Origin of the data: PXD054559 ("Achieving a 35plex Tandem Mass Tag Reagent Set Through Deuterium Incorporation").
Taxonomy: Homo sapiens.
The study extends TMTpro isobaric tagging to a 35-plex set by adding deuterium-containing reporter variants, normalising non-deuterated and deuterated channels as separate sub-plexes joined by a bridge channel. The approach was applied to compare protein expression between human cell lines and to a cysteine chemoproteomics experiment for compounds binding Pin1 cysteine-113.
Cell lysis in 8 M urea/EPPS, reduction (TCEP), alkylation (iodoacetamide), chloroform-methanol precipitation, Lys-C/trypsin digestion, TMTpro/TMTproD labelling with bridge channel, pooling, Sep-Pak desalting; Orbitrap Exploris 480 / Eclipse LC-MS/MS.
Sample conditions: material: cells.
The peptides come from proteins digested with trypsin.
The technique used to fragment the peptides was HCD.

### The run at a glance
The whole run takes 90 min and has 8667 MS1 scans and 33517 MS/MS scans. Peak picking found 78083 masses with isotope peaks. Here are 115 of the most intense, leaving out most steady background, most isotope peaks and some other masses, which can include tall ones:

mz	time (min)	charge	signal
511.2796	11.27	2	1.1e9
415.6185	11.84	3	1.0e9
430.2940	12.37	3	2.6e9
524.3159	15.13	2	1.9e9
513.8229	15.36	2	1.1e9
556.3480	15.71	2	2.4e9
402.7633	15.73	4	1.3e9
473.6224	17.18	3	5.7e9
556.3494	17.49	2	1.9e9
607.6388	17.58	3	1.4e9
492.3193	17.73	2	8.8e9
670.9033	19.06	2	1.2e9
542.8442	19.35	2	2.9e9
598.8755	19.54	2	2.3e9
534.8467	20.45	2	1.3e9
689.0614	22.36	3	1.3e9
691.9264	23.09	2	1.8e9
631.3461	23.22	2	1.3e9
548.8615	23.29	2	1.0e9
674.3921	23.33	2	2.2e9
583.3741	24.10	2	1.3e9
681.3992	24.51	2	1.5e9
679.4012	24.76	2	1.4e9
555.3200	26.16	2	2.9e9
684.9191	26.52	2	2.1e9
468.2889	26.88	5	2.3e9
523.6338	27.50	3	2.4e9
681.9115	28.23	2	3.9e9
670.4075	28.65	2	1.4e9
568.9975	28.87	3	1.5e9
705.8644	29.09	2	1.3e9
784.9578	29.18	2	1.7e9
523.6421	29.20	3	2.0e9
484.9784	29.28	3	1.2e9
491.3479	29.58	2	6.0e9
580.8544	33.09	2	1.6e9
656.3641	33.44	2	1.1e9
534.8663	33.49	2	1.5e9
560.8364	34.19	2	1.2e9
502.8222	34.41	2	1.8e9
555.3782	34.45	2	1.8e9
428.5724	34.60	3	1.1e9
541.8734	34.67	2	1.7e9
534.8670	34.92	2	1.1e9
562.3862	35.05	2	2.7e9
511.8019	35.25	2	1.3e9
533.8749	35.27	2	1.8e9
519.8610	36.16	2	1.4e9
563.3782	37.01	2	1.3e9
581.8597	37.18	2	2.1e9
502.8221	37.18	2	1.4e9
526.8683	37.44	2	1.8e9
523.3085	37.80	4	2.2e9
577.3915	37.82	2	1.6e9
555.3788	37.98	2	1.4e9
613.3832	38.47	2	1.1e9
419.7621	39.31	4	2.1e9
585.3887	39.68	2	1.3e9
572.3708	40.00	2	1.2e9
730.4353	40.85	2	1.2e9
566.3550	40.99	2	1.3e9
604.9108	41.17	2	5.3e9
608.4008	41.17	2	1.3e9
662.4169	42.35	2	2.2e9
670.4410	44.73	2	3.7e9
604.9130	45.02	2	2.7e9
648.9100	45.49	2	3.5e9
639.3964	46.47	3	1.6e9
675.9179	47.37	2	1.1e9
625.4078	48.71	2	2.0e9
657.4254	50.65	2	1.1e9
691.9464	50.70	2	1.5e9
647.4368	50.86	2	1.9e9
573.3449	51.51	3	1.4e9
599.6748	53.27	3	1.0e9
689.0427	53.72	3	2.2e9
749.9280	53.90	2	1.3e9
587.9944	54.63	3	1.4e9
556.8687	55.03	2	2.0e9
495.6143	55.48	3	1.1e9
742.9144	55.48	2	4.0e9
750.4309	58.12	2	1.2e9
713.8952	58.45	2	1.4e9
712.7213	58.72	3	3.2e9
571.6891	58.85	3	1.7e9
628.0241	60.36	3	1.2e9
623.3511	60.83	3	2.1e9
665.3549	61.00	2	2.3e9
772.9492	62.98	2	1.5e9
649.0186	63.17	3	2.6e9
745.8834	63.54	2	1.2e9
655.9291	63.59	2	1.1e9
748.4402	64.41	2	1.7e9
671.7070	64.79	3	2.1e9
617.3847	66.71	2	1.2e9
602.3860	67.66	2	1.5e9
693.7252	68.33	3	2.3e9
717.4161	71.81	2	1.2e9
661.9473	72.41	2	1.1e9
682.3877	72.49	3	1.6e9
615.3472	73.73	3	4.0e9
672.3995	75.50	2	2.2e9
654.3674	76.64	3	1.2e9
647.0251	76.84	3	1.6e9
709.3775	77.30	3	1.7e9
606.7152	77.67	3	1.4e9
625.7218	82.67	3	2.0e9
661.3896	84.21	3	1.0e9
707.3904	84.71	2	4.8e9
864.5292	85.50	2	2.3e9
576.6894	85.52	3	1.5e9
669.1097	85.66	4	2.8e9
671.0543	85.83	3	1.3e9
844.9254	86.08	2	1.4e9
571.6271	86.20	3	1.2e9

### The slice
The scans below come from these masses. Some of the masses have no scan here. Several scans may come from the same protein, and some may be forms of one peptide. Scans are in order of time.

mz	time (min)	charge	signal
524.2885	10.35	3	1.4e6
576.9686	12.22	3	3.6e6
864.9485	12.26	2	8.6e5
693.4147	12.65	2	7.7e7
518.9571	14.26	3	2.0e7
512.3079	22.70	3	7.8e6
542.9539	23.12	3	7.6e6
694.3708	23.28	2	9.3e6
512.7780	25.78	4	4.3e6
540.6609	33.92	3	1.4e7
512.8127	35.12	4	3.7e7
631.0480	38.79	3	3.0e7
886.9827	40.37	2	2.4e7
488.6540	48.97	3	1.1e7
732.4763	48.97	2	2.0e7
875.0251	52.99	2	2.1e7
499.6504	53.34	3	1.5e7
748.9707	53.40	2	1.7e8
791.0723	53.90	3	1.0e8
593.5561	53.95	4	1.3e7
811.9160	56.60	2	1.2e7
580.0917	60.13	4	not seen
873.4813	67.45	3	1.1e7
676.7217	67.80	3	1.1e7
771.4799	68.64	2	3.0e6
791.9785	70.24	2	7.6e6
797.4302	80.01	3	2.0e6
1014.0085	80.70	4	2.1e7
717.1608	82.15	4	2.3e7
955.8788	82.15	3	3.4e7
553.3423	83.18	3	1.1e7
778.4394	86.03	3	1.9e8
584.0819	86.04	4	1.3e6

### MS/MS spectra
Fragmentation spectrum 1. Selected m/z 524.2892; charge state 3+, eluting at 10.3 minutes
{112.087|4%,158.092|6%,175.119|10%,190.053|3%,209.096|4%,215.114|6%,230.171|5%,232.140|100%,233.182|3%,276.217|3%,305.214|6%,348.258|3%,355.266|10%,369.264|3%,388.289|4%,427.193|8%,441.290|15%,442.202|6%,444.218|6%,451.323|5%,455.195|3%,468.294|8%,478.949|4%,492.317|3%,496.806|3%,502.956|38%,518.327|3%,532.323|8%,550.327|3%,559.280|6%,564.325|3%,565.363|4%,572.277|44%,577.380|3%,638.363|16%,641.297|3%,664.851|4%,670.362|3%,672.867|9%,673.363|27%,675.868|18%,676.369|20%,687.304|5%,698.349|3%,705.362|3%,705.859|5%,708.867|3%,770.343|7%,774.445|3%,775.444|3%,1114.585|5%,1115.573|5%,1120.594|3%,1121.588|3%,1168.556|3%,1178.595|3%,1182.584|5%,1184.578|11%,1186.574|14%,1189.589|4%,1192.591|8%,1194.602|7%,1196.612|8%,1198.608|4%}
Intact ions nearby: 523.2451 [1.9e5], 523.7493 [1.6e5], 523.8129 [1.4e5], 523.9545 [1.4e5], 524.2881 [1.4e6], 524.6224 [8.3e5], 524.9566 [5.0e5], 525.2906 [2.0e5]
Shortlist:
* (tmtpro)-K(tmtpro)M(ox)DGAPDGR [99%]
Protein: SWI/SNF-related matrix-associated actin-dependent regulator of chromatin subfamily A member 5 (SMARCA5, O60264)
Annotation: y1 = 175.119, y2 = 232.140, y4 = 444.218, y6 = 572.277, y7 = 687.304, b1^2+ = 369.264, b5^2+ = 564.325, b7^2+ = 670.362, y1-17 = 158.092, y2-17 = 215.114, y4-17 = 427.193, y8-64 = 770.343, parent-64^3+ = 502.956, imm. R-17 = 112.087, tag ion = 305.214

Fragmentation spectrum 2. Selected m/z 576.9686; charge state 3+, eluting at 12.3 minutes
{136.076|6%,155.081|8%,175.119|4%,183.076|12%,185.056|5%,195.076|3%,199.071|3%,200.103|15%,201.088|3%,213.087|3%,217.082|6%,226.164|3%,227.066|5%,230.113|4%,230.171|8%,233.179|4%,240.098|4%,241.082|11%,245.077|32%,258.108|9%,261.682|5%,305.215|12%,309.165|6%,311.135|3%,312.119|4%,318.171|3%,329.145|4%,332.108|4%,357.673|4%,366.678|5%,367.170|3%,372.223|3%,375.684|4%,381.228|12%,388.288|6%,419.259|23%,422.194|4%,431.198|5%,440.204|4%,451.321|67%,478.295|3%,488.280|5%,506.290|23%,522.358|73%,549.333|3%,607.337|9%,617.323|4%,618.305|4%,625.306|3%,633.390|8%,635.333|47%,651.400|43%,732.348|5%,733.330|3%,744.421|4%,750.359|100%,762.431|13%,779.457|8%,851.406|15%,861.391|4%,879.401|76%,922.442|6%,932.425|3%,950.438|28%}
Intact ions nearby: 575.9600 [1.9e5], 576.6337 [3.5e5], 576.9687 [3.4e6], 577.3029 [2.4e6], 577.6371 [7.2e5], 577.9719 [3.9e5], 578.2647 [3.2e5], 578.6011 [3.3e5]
Shortlist:
* (tmtpro)-NSEDEAQEAK(tmtpro) [99%]
Protein: NBAS subunit of NRZ tethering complex (NBAS, A2RRP1)
Annotation: y1 = 451.321, y1^2+ = 226.164, y2 = 522.358, y2^2+ = 261.682, y3 = 651.400, y4 = 779.457, b1 = 419.259, b2 = 506.290, b3 = 635.333, b4 = 750.359, b5 = 879.401, b6 = 950.438, y3-18 = 633.390, y4-17 = 762.431, y4-18^2+ = 381.228, b2-18 = 488.280, b3-18 = 617.323, b3-17 = 618.305, b4-18 = 732.348, b4-17 = 733.330, b5-18 = 861.391, b6-18 = 932.425, a2 = 478.295, a3 = 607.337, a5 = 851.406, a6 = 922.442, int EA-18 = 183.076, int SE-18 = 199.071, int AQ = 200.103, int EA = 201.088, int SE = 217.082, int ED-18 = 227.066, int QE-28 = 230.113, int QE-18 = 240.098, int ED = 245.077, int QE = 258.108, int EAQ-18 = 311.135, int EAQ = 329.145, int SED = 332.108, tag ion = 305.215

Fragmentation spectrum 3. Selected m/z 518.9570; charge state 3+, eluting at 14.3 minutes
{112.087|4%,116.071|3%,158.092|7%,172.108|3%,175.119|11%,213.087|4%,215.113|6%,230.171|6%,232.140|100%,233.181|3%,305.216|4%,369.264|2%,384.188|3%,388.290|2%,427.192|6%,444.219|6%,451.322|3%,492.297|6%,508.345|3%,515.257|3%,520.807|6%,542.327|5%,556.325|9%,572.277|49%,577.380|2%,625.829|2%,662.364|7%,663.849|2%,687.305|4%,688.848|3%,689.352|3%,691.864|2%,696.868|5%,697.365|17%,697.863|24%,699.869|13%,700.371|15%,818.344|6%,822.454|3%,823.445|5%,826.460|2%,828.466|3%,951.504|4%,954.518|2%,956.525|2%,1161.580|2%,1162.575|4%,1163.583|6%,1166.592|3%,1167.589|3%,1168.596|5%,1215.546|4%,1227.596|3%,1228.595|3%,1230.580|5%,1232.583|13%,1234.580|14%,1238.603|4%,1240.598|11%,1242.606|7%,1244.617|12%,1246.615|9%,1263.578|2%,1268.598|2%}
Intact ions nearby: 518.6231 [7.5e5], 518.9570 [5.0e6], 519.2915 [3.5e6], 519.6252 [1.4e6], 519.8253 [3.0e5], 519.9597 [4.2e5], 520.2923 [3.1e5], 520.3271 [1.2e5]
Relative to scan 1, the neutral mass is about 16.00 Da lighter. Shared peaks include scan 1's b1^2+, y1, y2, y4, y6 and y7. Shifted by that mass, divided by the ion's charge: scan 1's b5^2+ to 556.325, b7^2+ to 662.364.
Shortlist:
* (tmtpro)-K(tmtpro)MDGAPDGR [99%]
Protein: SWI/SNF-related matrix-associated actin-dependent regulator of chromatin subfamily A member 5 (SMARCA5, O60264)
Annotation: y1 = 175.119, y2 = 232.140, y4 = 444.219, y5 = 515.257, y6 = 572.277, y7 = 687.305, y8 = 818.344, b1^2+ = 369.264, b3^2+ = 492.297, b4^2+ = 520.807, b5^2+ = 556.325, b7^2+ = 662.364, y1-17 = 158.092, y2-17 = 215.113, y4-17 = 427.192, int PD = 213.087, imm. R-17 = 112.087, tag ion = 305.216

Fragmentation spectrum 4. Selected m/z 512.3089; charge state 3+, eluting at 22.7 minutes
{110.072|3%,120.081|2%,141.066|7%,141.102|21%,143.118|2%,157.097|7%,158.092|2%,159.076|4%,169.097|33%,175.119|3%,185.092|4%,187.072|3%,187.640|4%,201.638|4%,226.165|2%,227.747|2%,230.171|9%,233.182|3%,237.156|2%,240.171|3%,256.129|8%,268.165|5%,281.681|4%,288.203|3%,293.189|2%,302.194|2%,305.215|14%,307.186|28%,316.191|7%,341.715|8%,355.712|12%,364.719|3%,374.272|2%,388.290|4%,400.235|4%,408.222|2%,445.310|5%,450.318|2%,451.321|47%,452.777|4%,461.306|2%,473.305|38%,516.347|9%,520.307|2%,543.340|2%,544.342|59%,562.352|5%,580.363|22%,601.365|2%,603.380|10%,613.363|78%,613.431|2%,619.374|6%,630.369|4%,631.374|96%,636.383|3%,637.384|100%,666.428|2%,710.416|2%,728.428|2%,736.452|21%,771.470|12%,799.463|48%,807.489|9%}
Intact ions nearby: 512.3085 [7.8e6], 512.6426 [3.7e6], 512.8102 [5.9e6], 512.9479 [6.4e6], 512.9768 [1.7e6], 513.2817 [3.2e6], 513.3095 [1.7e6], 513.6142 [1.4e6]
Shortlist:
* (tmtpro)-PAASPAVGEK(tmtpro) [99%]
Protein: CLK4-associating serine/arginine rich protein (CLASRP, Q8N2M8)
Annotation: y1 = 451.321, y1^2+ = 226.165, y2 = 580.363, y3 = 637.384, y4 = 736.452, y5 = 807.489, y6^2+ = 452.777, b2 = 473.305, b3 = 544.342, b4 = 631.374, b5 = 728.428, b6 = 799.463, y2-18 = 562.352, y2-18^2+ = 281.681, y3-18 = 619.374, b4-18 = 613.363, b5-18 = 710.416, a1 = 374.272, a2 = 445.310, a3 = 516.347, a4 = 603.380, a6 = 771.470, int AS-18 = 141.066, int PA-28 = 141.102, int VG = 157.097, int AS = 159.076, int PA = 169.097, int SP = 185.092, int GE = 187.072, int ASP = 256.129, int PAV = 268.165, tag ion = 305.215

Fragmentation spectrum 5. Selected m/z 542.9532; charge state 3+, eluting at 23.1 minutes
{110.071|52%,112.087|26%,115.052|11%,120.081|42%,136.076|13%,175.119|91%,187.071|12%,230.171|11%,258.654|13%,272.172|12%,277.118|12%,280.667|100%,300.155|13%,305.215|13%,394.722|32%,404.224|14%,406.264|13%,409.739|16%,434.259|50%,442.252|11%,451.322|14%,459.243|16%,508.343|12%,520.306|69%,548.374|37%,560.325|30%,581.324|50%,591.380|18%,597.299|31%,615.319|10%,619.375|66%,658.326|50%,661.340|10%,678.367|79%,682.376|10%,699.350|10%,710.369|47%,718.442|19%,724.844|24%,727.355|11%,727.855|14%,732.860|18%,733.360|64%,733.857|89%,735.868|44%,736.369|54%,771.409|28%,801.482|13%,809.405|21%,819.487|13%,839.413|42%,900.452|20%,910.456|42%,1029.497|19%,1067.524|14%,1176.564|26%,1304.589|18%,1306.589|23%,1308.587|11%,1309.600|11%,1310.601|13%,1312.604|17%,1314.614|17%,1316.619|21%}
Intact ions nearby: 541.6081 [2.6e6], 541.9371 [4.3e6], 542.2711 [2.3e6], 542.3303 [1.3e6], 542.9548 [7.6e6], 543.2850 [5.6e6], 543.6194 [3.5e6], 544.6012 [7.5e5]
Shortlist:
* (tmtpro)-EFEELDTQRR [99%]
Protein: Tyrosine-protein phosphatase non-receptor type 2 (PTPN2, P17706)
Annotation: y1 = 175.119, y4 = 560.325, y4^2+ = 280.667, y6^2+ = 394.722, y7^2+ = 459.243, y9^2+ = 597.299, b1 = 434.259, b2 = 581.324, b3 = 710.369, b4 = 839.413, b6 = 1067.524, y3-17 = 442.252, y5-17 = 658.326, y6-17 = 771.409, y7-17 = 900.452, y8-17 = 1029.497, y9-17 = 1176.564, a1 = 406.264, a3 = 682.376, imm. R-17 = 112.087, imm. F = 120.081, tag ion = 305.215
Another precursor seems to contribute: (tmtpro)-TNVVTMPTAHPR [z=3] - y2 = 272.172, b2 = 520.306, b3 = 619.375, y6 = 678.367, b4 = 718.442, y7 = 809.405, b5 = 819.487, y8 = 910.456

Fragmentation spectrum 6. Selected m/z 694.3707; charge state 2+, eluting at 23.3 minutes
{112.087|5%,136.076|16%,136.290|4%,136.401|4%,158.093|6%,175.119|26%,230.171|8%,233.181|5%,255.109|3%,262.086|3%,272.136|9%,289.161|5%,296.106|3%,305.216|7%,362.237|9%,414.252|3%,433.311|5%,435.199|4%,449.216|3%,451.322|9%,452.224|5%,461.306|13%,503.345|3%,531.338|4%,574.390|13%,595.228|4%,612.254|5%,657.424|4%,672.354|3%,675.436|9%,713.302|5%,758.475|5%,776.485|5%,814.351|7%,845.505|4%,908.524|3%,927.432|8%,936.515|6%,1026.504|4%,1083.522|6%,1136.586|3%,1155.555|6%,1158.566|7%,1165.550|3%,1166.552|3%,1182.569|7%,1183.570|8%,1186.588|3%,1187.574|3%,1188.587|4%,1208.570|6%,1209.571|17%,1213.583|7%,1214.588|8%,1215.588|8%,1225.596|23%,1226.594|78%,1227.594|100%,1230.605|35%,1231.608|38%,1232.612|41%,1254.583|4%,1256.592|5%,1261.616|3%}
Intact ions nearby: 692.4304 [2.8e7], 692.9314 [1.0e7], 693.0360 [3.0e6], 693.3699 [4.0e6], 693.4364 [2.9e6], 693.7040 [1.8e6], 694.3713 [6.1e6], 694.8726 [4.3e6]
Shortlist:
* (tmtpro)-GVLTTC(cam)YNR [99%]
Protein: EARP and GARP complex-interacting protein 1 (EIPR1, Q53HC9)
Annotation: y1 = 175.119, y2 = 289.161, y3 = 452.224, y4 = 612.254, y5 = 713.302, y6 = 814.351, y7 = 927.432, y8 = 1026.504, b1 = 362.237, b2 = 461.306, b3 = 574.390, b4 = 675.436, b5 = 776.485, b6 = 936.515, y1-17 = 158.093, y2-17 = 272.136, y3-17 = 435.199, y4-17 = 595.228, b4-18 = 657.424, b5-18 = 758.475, a2 = 433.311, a6 = 908.524, imm. R-17 = 112.087, imm. Y = 136.076, tag ion = 305.216

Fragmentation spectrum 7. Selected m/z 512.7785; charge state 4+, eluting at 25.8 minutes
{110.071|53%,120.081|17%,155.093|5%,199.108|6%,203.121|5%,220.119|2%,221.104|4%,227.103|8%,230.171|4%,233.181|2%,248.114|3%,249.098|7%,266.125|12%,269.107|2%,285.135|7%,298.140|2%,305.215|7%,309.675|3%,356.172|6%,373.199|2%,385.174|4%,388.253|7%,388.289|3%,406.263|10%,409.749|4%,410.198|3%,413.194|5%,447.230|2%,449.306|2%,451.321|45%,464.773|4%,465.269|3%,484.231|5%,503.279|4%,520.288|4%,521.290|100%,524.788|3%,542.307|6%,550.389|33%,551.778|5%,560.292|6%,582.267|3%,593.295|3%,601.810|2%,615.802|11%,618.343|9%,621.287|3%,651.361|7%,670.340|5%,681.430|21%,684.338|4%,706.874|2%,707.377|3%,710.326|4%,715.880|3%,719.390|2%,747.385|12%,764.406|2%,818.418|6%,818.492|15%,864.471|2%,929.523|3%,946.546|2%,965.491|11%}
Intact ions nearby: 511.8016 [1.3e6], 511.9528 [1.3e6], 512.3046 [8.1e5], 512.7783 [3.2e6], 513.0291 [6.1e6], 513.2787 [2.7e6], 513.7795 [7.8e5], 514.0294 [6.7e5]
Shortlist:
* (tmtpro)-TDPEAFHQHMVK(tmtpro) [99%]
Protein: NBAS subunit of NRZ tethering complex (NBAS, A2RRP1)
Annotation: y1 = 451.321, y2 = 550.389, y3 = 681.430, y4 = 818.492, y4^2+ = 409.749, y5 = 946.546, y6^2+ = 542.307, y8^2+ = 651.361, y9^2+ = 715.880, y10^2+ = 764.406, b1 = 406.263, b2 = 521.290, b3 = 618.343, b4 = 747.385, b5 = 818.418, b6 = 965.491, b7^2+ = 551.778, b8^2+ = 615.802, b9^2+ = 684.338, y5-17 = 929.523, y5-17^2+ = 465.269, y9-18^2+ = 706.874, b2-18 = 503.279, a4 = 719.390, int PE-28 = 199.108, int PE = 227.103, int HQ = 266.125, int HM = 269.107, int FH = 285.135, int PEA = 298.140, int AFH = 356.172, int FHQ = 413.194, int AFHQ = 484.231, int PEAFH = 582.267, int PEAFHQ = 710.326, imm. H = 110.071, imm. F = 120.081, tag ion = 305.215, y9-18^2+ isotope = 707.377

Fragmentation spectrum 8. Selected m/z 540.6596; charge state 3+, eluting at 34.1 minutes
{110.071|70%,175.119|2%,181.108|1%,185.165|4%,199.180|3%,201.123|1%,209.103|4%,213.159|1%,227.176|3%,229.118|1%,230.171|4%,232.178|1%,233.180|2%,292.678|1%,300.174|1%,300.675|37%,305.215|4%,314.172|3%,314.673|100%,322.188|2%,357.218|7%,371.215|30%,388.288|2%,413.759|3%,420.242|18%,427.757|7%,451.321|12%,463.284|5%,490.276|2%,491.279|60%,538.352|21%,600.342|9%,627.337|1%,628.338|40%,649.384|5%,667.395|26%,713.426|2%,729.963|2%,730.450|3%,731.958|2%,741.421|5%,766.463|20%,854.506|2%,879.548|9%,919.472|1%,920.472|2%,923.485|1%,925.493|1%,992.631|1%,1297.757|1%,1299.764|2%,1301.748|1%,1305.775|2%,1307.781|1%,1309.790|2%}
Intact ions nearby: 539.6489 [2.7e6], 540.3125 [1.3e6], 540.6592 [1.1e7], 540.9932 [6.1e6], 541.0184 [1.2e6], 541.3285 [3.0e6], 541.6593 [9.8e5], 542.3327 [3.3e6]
Shortlist:
* (tmtpro)-DAHLLVESK(tmtpro) [99%]
Protein: Leucine-rich PPR motif-containing protein, mitochondrial (LRPPRC, P42704)
Annotation: y1 = 451.321, y2 = 538.352, y3 = 667.395, y4 = 766.463, y5 = 879.548, y6 = 992.631, b1 = 420.242, b2 = 491.279, b3 = 628.338, b3^2+ = 314.673, b4 = 741.421, b4^2+ = 371.215, b5 = 854.506, b5^2+ = 427.757, y3-18 = 649.384, a2 = 463.284, a3 = 600.342, a4 = 713.426, int AH-28 = 181.108, int LV-28 = 185.165, int LL-28 = 199.180, int VE-28 = 201.123, int AH = 209.103, int LV = 213.159, int LL = 227.176, int VE = 229.118, int AHL = 322.188, imm. H = 110.071, tag ion = 305.215

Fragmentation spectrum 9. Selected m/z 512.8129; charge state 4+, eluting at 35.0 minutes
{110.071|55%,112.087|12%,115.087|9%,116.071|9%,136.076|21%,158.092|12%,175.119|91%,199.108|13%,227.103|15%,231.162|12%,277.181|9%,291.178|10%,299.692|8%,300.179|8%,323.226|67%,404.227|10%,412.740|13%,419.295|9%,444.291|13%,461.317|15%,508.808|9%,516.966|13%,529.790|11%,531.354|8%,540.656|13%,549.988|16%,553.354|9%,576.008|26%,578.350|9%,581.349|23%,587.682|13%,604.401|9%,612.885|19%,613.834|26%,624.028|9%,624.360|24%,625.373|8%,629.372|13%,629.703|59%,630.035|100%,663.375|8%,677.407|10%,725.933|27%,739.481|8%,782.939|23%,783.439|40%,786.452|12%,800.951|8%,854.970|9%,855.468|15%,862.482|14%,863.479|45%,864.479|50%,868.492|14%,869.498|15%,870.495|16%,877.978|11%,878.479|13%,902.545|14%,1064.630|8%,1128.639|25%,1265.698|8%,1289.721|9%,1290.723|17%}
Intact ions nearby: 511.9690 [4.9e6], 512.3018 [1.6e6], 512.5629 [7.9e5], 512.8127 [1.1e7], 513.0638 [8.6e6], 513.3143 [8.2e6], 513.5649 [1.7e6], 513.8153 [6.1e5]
Shortlist: unknown

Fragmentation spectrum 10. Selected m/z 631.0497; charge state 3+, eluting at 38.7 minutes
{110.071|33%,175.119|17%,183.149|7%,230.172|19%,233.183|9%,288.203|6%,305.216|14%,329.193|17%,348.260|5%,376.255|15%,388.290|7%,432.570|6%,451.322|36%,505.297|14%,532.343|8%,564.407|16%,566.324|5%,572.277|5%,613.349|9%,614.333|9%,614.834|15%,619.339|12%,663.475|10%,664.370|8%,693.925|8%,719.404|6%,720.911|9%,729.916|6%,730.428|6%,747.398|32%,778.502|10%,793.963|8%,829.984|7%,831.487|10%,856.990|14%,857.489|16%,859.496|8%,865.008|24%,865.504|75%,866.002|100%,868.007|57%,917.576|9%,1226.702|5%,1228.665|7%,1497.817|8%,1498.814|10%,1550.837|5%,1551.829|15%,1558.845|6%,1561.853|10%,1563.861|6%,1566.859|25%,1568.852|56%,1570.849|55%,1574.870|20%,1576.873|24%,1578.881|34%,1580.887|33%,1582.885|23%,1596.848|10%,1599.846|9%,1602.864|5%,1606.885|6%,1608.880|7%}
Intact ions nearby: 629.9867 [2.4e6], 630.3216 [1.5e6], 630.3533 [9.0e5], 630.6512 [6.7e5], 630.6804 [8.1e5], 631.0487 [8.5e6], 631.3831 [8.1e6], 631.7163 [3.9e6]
Shortlist:
* (tmtpro)-AENQPIRDVLK(tmtpro) [99%]
Protein: Leucine-rich PPR motif-containing protein, mitochondrial (LRPPRC, P42704)
Annotation: y1 = 451.322, y2 = 564.407, y3 = 663.475, y4 = 778.502, y9^2+ = 693.925, b1 = 376.255, b2 = 505.297, b3 = 619.339, b4 = 747.398, b8 = 1228.665, b8^2+ = 614.834, b9^2+ = 664.370, b10^2+ = 720.911, y5-17 = 917.576, a1 = 348.260, a4 = 719.404, tag ion = 305.216

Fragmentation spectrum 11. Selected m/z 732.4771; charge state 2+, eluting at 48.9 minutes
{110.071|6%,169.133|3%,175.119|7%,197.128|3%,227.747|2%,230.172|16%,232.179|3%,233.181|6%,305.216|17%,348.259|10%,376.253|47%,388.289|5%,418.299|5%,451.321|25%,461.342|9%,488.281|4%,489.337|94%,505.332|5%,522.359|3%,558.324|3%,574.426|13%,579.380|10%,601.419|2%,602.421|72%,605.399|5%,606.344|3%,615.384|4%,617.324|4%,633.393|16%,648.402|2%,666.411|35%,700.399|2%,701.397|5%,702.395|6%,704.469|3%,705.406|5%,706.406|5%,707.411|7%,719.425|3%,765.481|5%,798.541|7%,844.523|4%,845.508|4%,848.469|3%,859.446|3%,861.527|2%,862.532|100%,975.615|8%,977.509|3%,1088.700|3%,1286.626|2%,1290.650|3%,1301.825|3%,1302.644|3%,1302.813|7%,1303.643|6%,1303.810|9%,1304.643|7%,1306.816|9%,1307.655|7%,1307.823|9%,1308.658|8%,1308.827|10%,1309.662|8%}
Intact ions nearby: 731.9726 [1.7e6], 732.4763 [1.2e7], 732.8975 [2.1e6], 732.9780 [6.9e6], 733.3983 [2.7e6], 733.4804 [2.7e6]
Shortlist:
* (tmtpro)-ALIPVSQK(tmtpro) [99%]
Protein: Denticleless protein homolog (DTL, Q9NZJ0)
Annotation: y1 = 451.321, y2 = 579.380, y3 = 666.411, y4 = 765.481, y5 = 862.532, y6 = 975.615, y7 = 1088.700, b1 = 376.253, b2 = 489.337, b3 = 602.421, b5 = 798.541, y3-18 = 648.402, y5-18 = 844.523, y5-17 = 845.508, a1 = 348.259, a2 = 461.342, a3 = 574.426, int PV-28 = 169.133, int PV = 197.128, tag ion = 305.216

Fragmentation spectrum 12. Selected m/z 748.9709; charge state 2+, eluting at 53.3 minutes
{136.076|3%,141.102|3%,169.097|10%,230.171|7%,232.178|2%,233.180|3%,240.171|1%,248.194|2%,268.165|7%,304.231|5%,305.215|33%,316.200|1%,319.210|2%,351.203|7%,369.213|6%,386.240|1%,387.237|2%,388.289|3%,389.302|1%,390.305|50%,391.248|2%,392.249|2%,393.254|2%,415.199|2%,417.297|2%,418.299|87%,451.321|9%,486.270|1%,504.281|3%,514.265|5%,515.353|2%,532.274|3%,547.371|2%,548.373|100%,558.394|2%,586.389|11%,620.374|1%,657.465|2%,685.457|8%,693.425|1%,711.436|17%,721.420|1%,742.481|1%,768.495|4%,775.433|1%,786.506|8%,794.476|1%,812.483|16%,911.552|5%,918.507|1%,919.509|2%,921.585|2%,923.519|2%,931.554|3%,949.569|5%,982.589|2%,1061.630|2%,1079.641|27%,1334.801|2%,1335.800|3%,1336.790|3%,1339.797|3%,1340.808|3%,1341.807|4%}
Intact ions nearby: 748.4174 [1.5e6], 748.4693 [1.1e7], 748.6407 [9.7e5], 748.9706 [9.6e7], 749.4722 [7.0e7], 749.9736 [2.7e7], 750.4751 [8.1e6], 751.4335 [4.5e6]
Shortlist:
* (tmtpro)-IPAVTYPK(tmtpro) [99%]
Protein: tRNA methyltransferase 10 homolog C (TRMT10C, Q7L0Y3)
Annotation: y1 = 451.321, y2 = 548.373, y3 = 711.436, y4 = 812.483, y5 = 911.552, y6 = 982.589, y7 = 1079.641, b1 = 418.299, b2 = 515.353, b3 = 586.389, b4 = 685.457, b5 = 786.506, b6 = 949.569, y3-18 = 693.425, y4-18 = 794.476, y7-18 = 1061.630, b5-18 = 768.495, b6-18 = 931.554, a1 = 390.305, a3 = 558.394, a4 = 657.465, int PA-28 = 141.102, int PA = 169.097, int PAV = 268.165, int PAVT = 369.213, int PAVTY = 532.274, imm. Y = 136.076, tag ion = 305.215

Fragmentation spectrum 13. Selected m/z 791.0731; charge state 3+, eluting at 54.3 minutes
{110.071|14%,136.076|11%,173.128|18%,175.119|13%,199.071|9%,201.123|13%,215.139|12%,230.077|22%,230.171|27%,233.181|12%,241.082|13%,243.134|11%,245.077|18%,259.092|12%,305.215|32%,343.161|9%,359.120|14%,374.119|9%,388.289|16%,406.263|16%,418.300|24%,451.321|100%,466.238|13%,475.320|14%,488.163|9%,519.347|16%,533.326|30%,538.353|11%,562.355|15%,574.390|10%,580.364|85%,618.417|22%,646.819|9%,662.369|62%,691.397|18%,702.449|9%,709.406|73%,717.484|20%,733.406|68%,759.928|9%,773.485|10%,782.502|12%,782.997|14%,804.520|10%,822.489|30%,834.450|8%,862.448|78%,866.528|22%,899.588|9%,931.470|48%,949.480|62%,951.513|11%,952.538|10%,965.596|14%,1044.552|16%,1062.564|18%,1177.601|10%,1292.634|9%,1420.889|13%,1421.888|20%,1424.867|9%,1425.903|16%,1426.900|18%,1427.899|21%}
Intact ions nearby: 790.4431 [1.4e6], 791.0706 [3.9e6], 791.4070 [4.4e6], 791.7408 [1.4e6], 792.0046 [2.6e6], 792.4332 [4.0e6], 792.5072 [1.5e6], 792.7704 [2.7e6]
Shortlist:
* (tmtpro)-IDEAESLNDEELEEK(tmtpro) [99%]
Protein: SWI/SNF-related matrix-associated actin-dependent regulator of chromatin subfamily A member 5 (SMARCA5, O60264)
Annotation: y1 = 451.321, y2 = 580.364, y3 = 709.406, y4 = 822.489, b1 = 418.300, b2 = 533.326, b3 = 662.369, b4 = 733.406, b5 = 862.448, b6 = 949.480, b7 = 1062.564, y2-18 = 562.355, y3-18 = 691.397, y7-18 = 1177.601, y8-17^2+ = 646.819, b6-18 = 931.470, b7-18 = 1044.552, a5 = 834.450, int SL-28 = 173.128, int SL = 201.123, int EL-28 = 215.139, int ND = 230.077, int EE-18 = 241.082, int EL = 243.134, int DE = 245.077, int EE = 259.092, int LND = 343.161, int NDE = 359.120, int DEE = 374.119, int NDEE = 488.163, tag ion = 305.215

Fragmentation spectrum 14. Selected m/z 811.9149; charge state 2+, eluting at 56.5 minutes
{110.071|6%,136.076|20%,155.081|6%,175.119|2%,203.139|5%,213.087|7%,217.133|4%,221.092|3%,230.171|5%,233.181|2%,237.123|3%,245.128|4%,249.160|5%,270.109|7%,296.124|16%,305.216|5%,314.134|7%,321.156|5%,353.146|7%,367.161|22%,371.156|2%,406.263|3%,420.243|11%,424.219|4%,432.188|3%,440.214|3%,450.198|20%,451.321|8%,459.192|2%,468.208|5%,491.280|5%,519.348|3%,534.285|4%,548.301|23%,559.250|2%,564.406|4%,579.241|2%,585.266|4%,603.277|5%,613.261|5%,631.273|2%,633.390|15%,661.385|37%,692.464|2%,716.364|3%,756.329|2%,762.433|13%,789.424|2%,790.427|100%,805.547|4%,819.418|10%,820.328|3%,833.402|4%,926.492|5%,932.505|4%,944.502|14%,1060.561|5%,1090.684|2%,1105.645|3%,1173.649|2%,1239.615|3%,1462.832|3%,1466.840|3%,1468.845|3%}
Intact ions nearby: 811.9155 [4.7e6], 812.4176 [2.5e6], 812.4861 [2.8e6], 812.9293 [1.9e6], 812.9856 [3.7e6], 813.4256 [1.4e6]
Shortlist:
* (tmtpro)-DAGIEPGPDTYLA [99%]
Protein: Leucine-rich PPR motif-containing protein, mitochondrial (LRPPRC, P42704)
Annotation: y2 = 203.139, y8 = 833.402, b1 = 420.243, b2 = 491.280, b3 = 548.301, b4 = 661.385, b5 = 790.427, b7 = 944.502, b7-18 = 926.492, b10-18 = 1239.615, a4 = 633.390, a5 = 762.433, int PG = 155.081, int PD = 213.087, int GPD = 270.109, int PDT-18 = 296.124, int PDT = 314.134, int PGPD = 367.161, int GPDT = 371.156, int PGPDT = 468.208, int PGPDTY = 631.273, imm. Y = 136.076, tag ion = 305.216

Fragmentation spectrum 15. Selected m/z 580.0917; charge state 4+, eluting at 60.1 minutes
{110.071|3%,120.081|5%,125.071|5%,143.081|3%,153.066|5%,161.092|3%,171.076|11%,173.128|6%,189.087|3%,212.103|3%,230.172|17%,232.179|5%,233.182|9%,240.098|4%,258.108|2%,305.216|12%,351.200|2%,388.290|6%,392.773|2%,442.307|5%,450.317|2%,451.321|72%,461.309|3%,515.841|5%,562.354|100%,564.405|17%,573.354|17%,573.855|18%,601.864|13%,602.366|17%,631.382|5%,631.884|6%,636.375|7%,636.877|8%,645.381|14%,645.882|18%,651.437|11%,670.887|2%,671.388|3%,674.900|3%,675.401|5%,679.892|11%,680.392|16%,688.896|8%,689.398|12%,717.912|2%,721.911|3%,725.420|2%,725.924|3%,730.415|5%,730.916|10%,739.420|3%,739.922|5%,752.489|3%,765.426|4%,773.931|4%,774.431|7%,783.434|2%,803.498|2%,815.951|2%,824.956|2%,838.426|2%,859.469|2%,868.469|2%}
Shortlist:
* (tmtpro)-RPLIVFDGSSTSTSIK(tmtpro) picked at isotope +1 [99%]
Protein: Ashwin (C2orf49, Q9BVC5)
Annotation: y1 = 451.321, y2 = 564.405, y3 = 651.437, y4 = 752.489, b4^2+ = 392.773, b5^2+ = 442.307, b6^2+ = 515.841, b7^2+ = 573.354, b8^2+ = 601.864, b9^2+ = 645.381, b10^2+ = 688.896, b11^2+ = 739.420, b9-18^2+ = 636.375, b10-18^2+ = 679.892, b11-18^2+ = 730.415, b12-18^2+ = 773.931, b12-17^2+ = 774.431, b13-17^2+ = 824.956, b14-17^2+ = 868.469, int ST-28 = 161.092, int ST-18 = 171.076, int ST = 189.087, imm. F = 120.081, tag ion = 305.216, b7^2+ isotope = 573.855, b8^2+ isotope = 602.366, b9-18^2+ isotope = 636.877, b9^2+ isotope = 645.882, b10-18^2+ isotope = 680.392, b10^2+ isotope = 689.398, b11-18^2+ isotope = 730.916, b11^2+ isotope = 739.922

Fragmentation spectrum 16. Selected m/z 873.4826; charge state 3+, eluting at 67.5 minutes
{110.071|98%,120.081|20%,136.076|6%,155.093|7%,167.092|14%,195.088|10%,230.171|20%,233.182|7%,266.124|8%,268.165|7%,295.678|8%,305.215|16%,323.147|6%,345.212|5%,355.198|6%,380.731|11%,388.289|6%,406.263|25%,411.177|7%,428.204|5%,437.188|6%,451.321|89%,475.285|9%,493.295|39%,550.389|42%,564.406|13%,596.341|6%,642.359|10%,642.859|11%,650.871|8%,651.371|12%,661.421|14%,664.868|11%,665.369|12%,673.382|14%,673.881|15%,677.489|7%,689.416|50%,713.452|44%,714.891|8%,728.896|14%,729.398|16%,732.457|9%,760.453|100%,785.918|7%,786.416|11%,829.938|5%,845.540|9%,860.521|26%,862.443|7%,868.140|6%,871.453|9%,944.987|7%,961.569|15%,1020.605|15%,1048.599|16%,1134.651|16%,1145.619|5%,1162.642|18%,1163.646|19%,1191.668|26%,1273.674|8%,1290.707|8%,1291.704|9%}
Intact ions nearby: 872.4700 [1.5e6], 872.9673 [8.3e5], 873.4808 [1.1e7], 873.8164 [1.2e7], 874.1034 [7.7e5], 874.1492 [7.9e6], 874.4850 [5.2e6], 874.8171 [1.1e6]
Shortlist:
* (tmtpro)-TSPVAIFNGHQNSTFYVK(tmtpro) [99%]
Protein: Denticleless protein homolog (DTL, Q9NZJ0)
Annotation: y1 = 451.321, y2 = 550.389, y3 = 713.452, y4 = 860.521, y5 = 961.569, y6 = 1048.599, y7 = 1162.642, y8 = 1290.707, b1 = 406.263, b2 = 493.295, b4 = 689.416, b5 = 760.453, b7 = 1020.605, b8 = 1134.651, b9 = 1191.668, b10^2+ = 664.868, b11^2+ = 728.896, b12^2+ = 785.918, y7-17 = 1145.619, y8-17 = 1273.674, b2-18 = 475.285, b14-17^2+ = 871.453, b15-17^2+ = 944.987, a4 = 661.421, a5 = 732.457, int GH-28 = 167.092, int GH = 195.088, int HQ = 266.124, int PVA = 268.165, int GHQ = 323.147, int SPVA = 355.198, int NGHQ = 437.188, int PVAIFN = 642.359, imm. H = 110.071, imm. F = 120.081, imm. Y = 136.076, tag ion = 305.215, b10^2+ isotope = 665.369, b11^2+ isotope = 729.398, b12^2+ isotope = 786.416, y7 isotope = 1163.646, y8 isotope = 1291.704

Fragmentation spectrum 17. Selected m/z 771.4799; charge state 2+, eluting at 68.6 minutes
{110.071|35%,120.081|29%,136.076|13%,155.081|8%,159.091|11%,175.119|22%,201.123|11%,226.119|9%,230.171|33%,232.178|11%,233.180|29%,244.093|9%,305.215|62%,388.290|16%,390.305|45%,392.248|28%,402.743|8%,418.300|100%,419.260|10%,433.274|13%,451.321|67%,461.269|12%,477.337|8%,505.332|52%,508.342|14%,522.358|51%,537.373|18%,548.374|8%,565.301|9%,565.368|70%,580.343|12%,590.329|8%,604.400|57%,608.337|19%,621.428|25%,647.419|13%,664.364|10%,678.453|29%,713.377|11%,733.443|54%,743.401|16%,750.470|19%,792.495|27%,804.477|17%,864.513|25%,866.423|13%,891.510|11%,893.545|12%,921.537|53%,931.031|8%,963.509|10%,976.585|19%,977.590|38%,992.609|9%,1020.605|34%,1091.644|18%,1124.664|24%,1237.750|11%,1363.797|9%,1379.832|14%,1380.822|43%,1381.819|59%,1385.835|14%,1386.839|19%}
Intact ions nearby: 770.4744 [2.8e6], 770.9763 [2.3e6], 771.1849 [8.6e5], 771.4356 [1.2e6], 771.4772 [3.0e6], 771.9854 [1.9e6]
Shortlist:
* (tmtpro)-LFLNEVAK(tmtpro) [99%]
Protein: E3 ubiquitin-protein ligase TRIM8 (TRIM8, Q9BZR9)
Annotation: y1 = 451.321, y2 = 522.358, y3 = 621.428, y4 = 750.470, y5 = 864.513, y6 = 977.590, y7 = 1124.664, b1 = 418.300, b2 = 565.368, b3 = 678.453, b4 = 792.495, b5 = 921.537, b6 = 1020.605, b7 = 1091.644, y2-17 = 505.332, y3-17 = 604.400, y4-17 = 733.443, a1 = 390.305, a2 = 537.373, a5 = 893.545, a6 = 992.609, int NE = 244.093, imm. F = 120.081, tag ion = 305.215

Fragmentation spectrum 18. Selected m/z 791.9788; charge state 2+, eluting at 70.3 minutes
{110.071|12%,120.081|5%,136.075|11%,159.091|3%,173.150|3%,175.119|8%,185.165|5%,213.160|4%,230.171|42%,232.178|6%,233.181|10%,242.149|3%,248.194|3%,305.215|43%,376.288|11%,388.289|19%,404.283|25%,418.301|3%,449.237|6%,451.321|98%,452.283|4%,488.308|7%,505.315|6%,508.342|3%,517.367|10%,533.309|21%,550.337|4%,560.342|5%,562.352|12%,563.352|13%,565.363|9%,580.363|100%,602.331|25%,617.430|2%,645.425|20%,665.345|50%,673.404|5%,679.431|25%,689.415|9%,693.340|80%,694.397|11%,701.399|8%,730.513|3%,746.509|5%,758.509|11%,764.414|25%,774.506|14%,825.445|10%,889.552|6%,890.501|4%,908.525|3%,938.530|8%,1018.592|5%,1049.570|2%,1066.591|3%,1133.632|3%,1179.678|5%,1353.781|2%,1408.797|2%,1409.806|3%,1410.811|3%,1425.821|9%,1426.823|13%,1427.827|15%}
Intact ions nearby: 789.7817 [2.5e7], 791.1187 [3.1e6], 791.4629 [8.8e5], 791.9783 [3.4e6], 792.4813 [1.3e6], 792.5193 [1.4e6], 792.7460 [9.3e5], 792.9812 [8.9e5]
Shortlist:
* (tmtpro)-VLQLMENK(tmtpro) [99%]
Protein: Slit homolog 2 protein (SLIT2, O94813)
Annotation: y1 = 451.321, y2 = 565.363, y4 = 825.445, y5 = 938.530, y6 = 1066.591, y7 = 1179.678, b1 = 404.283, b2 = 517.367, b3 = 645.425, b4 = 758.509, b5 = 889.552, b6 = 1018.592, y6-17 = 1049.570, a1 = 376.288, a3 = 617.430, a4 = 730.513, tag ion = 305.215

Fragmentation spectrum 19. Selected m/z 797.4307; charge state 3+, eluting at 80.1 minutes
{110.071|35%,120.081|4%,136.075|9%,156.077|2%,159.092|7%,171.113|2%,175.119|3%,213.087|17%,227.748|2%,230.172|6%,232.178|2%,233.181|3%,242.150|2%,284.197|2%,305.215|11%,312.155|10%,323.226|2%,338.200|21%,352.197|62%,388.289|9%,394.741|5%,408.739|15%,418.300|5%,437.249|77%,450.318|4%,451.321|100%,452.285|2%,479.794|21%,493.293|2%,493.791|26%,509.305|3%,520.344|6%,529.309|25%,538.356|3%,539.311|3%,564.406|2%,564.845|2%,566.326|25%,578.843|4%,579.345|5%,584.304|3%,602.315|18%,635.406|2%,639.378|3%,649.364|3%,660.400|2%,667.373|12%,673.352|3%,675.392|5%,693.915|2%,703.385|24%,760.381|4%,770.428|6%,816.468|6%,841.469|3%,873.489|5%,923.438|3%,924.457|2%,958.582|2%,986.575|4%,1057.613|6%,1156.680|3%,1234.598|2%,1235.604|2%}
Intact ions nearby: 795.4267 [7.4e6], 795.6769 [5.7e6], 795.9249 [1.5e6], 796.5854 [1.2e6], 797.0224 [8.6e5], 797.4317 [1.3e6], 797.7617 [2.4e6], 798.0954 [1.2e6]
Shortlist:
* (tmtpro)-GFGHIGIAVPDVYSAC(triox)K(tmtpro) [90%]
Protein: Lactoylglutathione lyase (GLO1, Q04760)
Annotation: y1 = 451.321, y2 = 602.315, y3 = 673.352, y4 = 760.381, y8 = 1234.598, b2 = 509.305, b3 = 566.326, b4 = 703.385, b4^2+ = 352.197, b5 = 816.468, b5^2+ = 408.739, b6 = 873.489, b6^2+ = 437.249, b7 = 986.575, b7^2+ = 493.791, b8 = 1057.613, b8^2+ = 529.309, b9 = 1156.680, b9^2+ = 578.843, y2-18 = 584.304, a4 = 675.392, a7 = 958.582, int IG = 171.113, int PD = 213.087, int GIA = 242.150, int IGI = 284.197, int VPD = 312.155, imm. H = 110.071, imm. F = 120.081, imm. Y = 136.075, tag ion = 305.215, b9^2+ isotope = 579.345, y8 isotope = 1235.604

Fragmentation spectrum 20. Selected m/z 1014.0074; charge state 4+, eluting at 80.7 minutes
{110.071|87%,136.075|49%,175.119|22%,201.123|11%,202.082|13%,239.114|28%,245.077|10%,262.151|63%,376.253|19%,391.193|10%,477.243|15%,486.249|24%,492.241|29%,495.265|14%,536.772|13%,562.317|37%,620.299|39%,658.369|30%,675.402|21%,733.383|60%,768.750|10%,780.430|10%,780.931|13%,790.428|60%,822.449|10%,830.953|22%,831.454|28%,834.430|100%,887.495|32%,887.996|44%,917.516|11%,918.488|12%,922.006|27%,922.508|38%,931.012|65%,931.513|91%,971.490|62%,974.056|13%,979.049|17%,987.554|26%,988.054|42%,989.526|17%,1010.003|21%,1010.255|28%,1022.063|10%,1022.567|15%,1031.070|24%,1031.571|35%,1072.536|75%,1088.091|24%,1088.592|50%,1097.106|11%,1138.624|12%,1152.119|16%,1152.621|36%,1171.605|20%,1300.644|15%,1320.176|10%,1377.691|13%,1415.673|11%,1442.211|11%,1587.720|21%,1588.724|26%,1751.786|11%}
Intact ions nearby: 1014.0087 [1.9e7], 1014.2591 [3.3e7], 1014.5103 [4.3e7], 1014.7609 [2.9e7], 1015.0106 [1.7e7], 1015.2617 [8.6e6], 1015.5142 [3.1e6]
Shortlist:
* (tmtpro)-AGELDQALGRPFTLSISNQYGDDEVTHTLQTESR [99%]
Protein: Rhotekin (RTKN, Q9BST9)
Annotation: y1 = 175.119, y2 = 262.151, y3 = 391.193, y4 = 492.241, y5 = 620.299, y6 = 733.383, y7 = 834.430, y8 = 971.490, y8^2+ = 486.249, y9 = 1072.536, y9^2+ = 536.772, y10 = 1171.605, y11 = 1300.644, y12 = 1415.673, y14 = 1587.720, b1 = 376.253, b3 = 562.317, b4 = 675.402, b5 = 790.428, b6 = 918.488, b7 = 989.526, b10^2+ = 658.369, b12^2+ = 780.430, b13^2+ = 830.953, b14^2+ = 887.495, b15^2+ = 931.012, b16^2+ = 987.554, b17^2+ = 1031.070, b18^2+ = 1088.091, b19^2+ = 1152.119, y8-18^2+ = 477.243, b15-18^2+ = 922.006, b17-18^2+ = 1022.063, int LS = 201.123, int SN = 202.082, int TH = 239.114, int DE = 245.077, imm. H = 110.071, imm. Y = 136.075, b12^2+ isotope = 780.931, b13^2+ isotope = 831.454, b14^2+ isotope = 887.996, b15-18^2+ isotope = 922.508, b15^2+ isotope = 931.513, b16^2+ isotope = 988.054, b17-18^2+ isotope = 1022.567, b17^2+ isotope = 1031.571, b18^2+ isotope = 1088.592, b19^2+ isotope = 1152.621, y14 isotope = 1588.724

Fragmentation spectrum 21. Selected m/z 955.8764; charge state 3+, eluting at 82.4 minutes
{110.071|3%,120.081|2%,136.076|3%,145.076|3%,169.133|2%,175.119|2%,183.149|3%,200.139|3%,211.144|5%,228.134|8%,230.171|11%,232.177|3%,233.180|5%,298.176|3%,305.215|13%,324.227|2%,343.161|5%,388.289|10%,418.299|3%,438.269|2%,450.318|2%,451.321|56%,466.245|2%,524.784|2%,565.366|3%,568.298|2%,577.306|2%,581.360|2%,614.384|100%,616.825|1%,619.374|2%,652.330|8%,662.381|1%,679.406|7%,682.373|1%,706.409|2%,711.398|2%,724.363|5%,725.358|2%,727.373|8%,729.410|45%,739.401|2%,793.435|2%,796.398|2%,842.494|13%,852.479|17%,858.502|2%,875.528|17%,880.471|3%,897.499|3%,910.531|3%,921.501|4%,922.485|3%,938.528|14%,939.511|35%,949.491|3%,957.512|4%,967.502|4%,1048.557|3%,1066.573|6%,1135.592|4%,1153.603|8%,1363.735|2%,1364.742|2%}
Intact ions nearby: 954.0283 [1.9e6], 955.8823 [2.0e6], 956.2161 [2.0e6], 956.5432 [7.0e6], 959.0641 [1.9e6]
Shortlist:
* (tmtpro)-LSNSSSSVSPLILSSNLPVNNK(tmtpro) [99%]
Protein: Ashwin (C2orf49, Q9BVC5)
Annotation: y1 = 451.321, y2 = 565.366, y3 = 679.406, y5 = 875.528, y5^2+ = 438.269, b1 = 418.299, b3 = 619.374, b4 = 706.409, b5 = 793.435, b6 = 880.471, b7 = 967.502, b8 = 1066.573, b9 = 1153.603, b11 = 1363.735, y3-17 = 662.381, y5-17 = 858.502, b7-18 = 949.491, b8-18 = 1048.557, b9-18 = 1135.592, a6 = 852.479, a7 = 939.511, int SPL = 298.176, int PLI = 324.227, tag ion = 305.215, b11 isotope = 1364.742

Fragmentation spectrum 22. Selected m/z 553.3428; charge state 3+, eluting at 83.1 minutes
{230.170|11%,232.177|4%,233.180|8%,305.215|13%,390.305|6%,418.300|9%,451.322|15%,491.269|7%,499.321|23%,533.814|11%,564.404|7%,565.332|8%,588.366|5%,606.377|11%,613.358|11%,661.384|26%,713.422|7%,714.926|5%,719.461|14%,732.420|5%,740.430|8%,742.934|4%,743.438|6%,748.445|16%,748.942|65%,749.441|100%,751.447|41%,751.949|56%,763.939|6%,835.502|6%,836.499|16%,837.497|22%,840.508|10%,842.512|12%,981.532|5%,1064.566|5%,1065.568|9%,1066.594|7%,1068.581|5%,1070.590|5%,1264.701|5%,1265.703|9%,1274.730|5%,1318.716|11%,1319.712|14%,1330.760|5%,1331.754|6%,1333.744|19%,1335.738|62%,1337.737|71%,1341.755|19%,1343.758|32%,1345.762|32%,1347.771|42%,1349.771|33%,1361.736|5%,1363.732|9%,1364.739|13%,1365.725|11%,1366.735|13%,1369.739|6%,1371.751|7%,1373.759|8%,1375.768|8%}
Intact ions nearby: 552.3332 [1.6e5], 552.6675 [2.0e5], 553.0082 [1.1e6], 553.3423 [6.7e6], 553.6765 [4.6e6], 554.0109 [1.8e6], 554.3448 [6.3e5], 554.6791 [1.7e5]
Shortlist: unknown

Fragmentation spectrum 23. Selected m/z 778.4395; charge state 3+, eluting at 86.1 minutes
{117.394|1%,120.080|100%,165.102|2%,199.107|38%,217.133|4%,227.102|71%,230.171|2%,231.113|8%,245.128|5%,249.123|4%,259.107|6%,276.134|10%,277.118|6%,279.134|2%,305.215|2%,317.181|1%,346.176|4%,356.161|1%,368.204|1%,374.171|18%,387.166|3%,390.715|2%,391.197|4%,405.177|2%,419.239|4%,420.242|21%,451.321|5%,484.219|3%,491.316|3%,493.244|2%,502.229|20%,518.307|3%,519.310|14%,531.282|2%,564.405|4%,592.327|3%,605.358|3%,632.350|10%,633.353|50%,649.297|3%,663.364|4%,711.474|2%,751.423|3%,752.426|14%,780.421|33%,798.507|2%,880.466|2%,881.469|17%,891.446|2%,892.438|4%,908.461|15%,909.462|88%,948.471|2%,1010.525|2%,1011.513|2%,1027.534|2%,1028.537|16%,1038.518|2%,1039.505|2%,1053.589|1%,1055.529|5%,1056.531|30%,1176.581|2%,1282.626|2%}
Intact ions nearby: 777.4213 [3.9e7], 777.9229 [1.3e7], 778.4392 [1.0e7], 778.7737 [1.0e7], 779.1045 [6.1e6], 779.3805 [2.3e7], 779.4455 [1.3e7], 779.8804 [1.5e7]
Shortlist:
* (tmtpro)-SEAANGNLDFVLSFLK(tmtpro) [99%]
Protein: Leucine-rich PPR motif-containing protein, mitochondrial (LRPPRC, P42704)
Annotation: y1 = 451.321, y2 = 564.405, y3 = 711.474, y4 = 798.507, b3 = 592.327, b4 = 663.364, b7 = 948.471, b9 = 1176.581, imm. F = 120.080, tag ion = 305.215

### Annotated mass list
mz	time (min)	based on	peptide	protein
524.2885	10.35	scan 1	(tmtpro)-K(tmtpro)M(ox)DGAPDGR	SMARCA5
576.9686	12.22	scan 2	(tmtpro)-NSEDEAQEAK(tmtpro)	NBAS
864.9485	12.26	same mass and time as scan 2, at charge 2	(tmtpro)-NSEDEAQEAK(tmtpro)	NBAS
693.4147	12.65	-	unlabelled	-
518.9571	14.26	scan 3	(tmtpro)-K(tmtpro)MDGAPDGR	SMARCA5
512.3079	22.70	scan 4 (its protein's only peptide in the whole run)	(tmtpro)-PAASPAVGEK(tmtpro)	CLASRP (rests on one peptide)
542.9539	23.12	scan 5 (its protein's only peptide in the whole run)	(tmtpro)-EFEELDTQRR	PTPN2 (rests on one peptide)
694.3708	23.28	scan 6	(tmtpro)-GVLTTC(cam)YNR	EIPR1
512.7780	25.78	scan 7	(tmtpro)-TDPEAFHQHMVK(tmtpro)	NBAS
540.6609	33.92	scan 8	(tmtpro)-DAHLLVESK(tmtpro)	LRPPRC
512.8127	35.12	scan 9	unlabelled	-
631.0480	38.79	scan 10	(tmtpro)-AENQPIRDVLK(tmtpro)	LRPPRC
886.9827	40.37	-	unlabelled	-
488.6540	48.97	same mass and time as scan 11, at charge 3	(tmtpro)-ALIPVSQK(tmtpro)	DTL
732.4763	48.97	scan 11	(tmtpro)-ALIPVSQK(tmtpro)	DTL
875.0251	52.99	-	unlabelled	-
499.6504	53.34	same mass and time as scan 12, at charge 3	(tmtpro)-IPAVTYPK(tmtpro)	TRMT10C
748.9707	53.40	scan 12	(tmtpro)-IPAVTYPK(tmtpro)	TRMT10C
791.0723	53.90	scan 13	(tmtpro)-IDEAESLNDEELEEK(tmtpro)	SMARCA5
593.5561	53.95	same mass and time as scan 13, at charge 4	(tmtpro)-IDEAESLNDEELEEK(tmtpro)	SMARCA5
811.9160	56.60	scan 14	(tmtpro)-DAGIEPGPDTYLA	LRPPRC
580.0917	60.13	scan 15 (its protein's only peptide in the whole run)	(tmtpro)-RPLIVFDGSSTSTSIK(tmtpro) picked at isotope +1	C2orf49 (rests on one peptide)
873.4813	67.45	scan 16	(tmtpro)-TSPVAIFNGHQNSTFYVK(tmtpro)	DTL
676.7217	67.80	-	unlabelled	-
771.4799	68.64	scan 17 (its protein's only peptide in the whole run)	(tmtpro)-LFLNEVAK(tmtpro)	TRIM8 (rests on one peptide)
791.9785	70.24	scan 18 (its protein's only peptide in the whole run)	(tmtpro)-VLQLMENK(tmtpro)	SLIT2 (rests on one peptide)
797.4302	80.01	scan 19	(tmtpro)-GFGHIGIAVPDVYSAC(triox)K(tmtpro)	GLO1
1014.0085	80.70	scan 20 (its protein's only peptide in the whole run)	(tmtpro)-AGELDQALGRPFTLSISNQYGDDEVTHTLQTESR	RTKN (rests on one peptide)
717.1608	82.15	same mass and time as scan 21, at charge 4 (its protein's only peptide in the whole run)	(tmtpro)-LSNSSSSVSPLILSSNLPVNNK(tmtpro)	C2orf49 (rests on one peptide)
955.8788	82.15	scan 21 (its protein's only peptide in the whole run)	(tmtpro)-LSNSSSSVSPLILSSNLPVNNK(tmtpro)	C2orf49 (rests on one peptide)
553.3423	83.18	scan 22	unlabelled	-
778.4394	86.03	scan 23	(tmtpro)-SEAANGNLDFVLSFLK(tmtpro)	LRPPRC
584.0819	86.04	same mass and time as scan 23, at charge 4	(tmtpro)-SEAANGNLDFVLSFLK(tmtpro)	LRPPRC

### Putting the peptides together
- Scans 1, 3 and 13: 2 peptides of SWI/SNF-related matrix-associated actin-dependent regulator of chromatin subfamily A member 5 (SMARCA5, O60264). These scans cover residues 820-834 and 1036-1044 of its 1052 residues.
- Scans 2 and 7: 2 peptides of NBAS subunit of NRZ tethering complex (NBAS, A2RRP1). These scans cover residues 1734-1745 and 1936-1945 of its 2371 residues.
- Scans 8, 10, 14 and 23: 4 peptides of Leucine-rich PPR motif-containing protein, mitochondrial (LRPPRC, P42704). These scans cover residues 260-272, 514-529, 641-649 and 673-683 of its 1394 residues.
- Scans 11 and 16: 2 peptides of Denticleless protein homolog (DTL, Q9NZJ0). These scans cover residues 305-322 and 530-537 of its 730 residues.
- Scans 15 and 21: 2 peptides of Ashwin (C2orf49, Q9BVC5). These scans cover residues 99-114 and 142-163 of its 232 residues.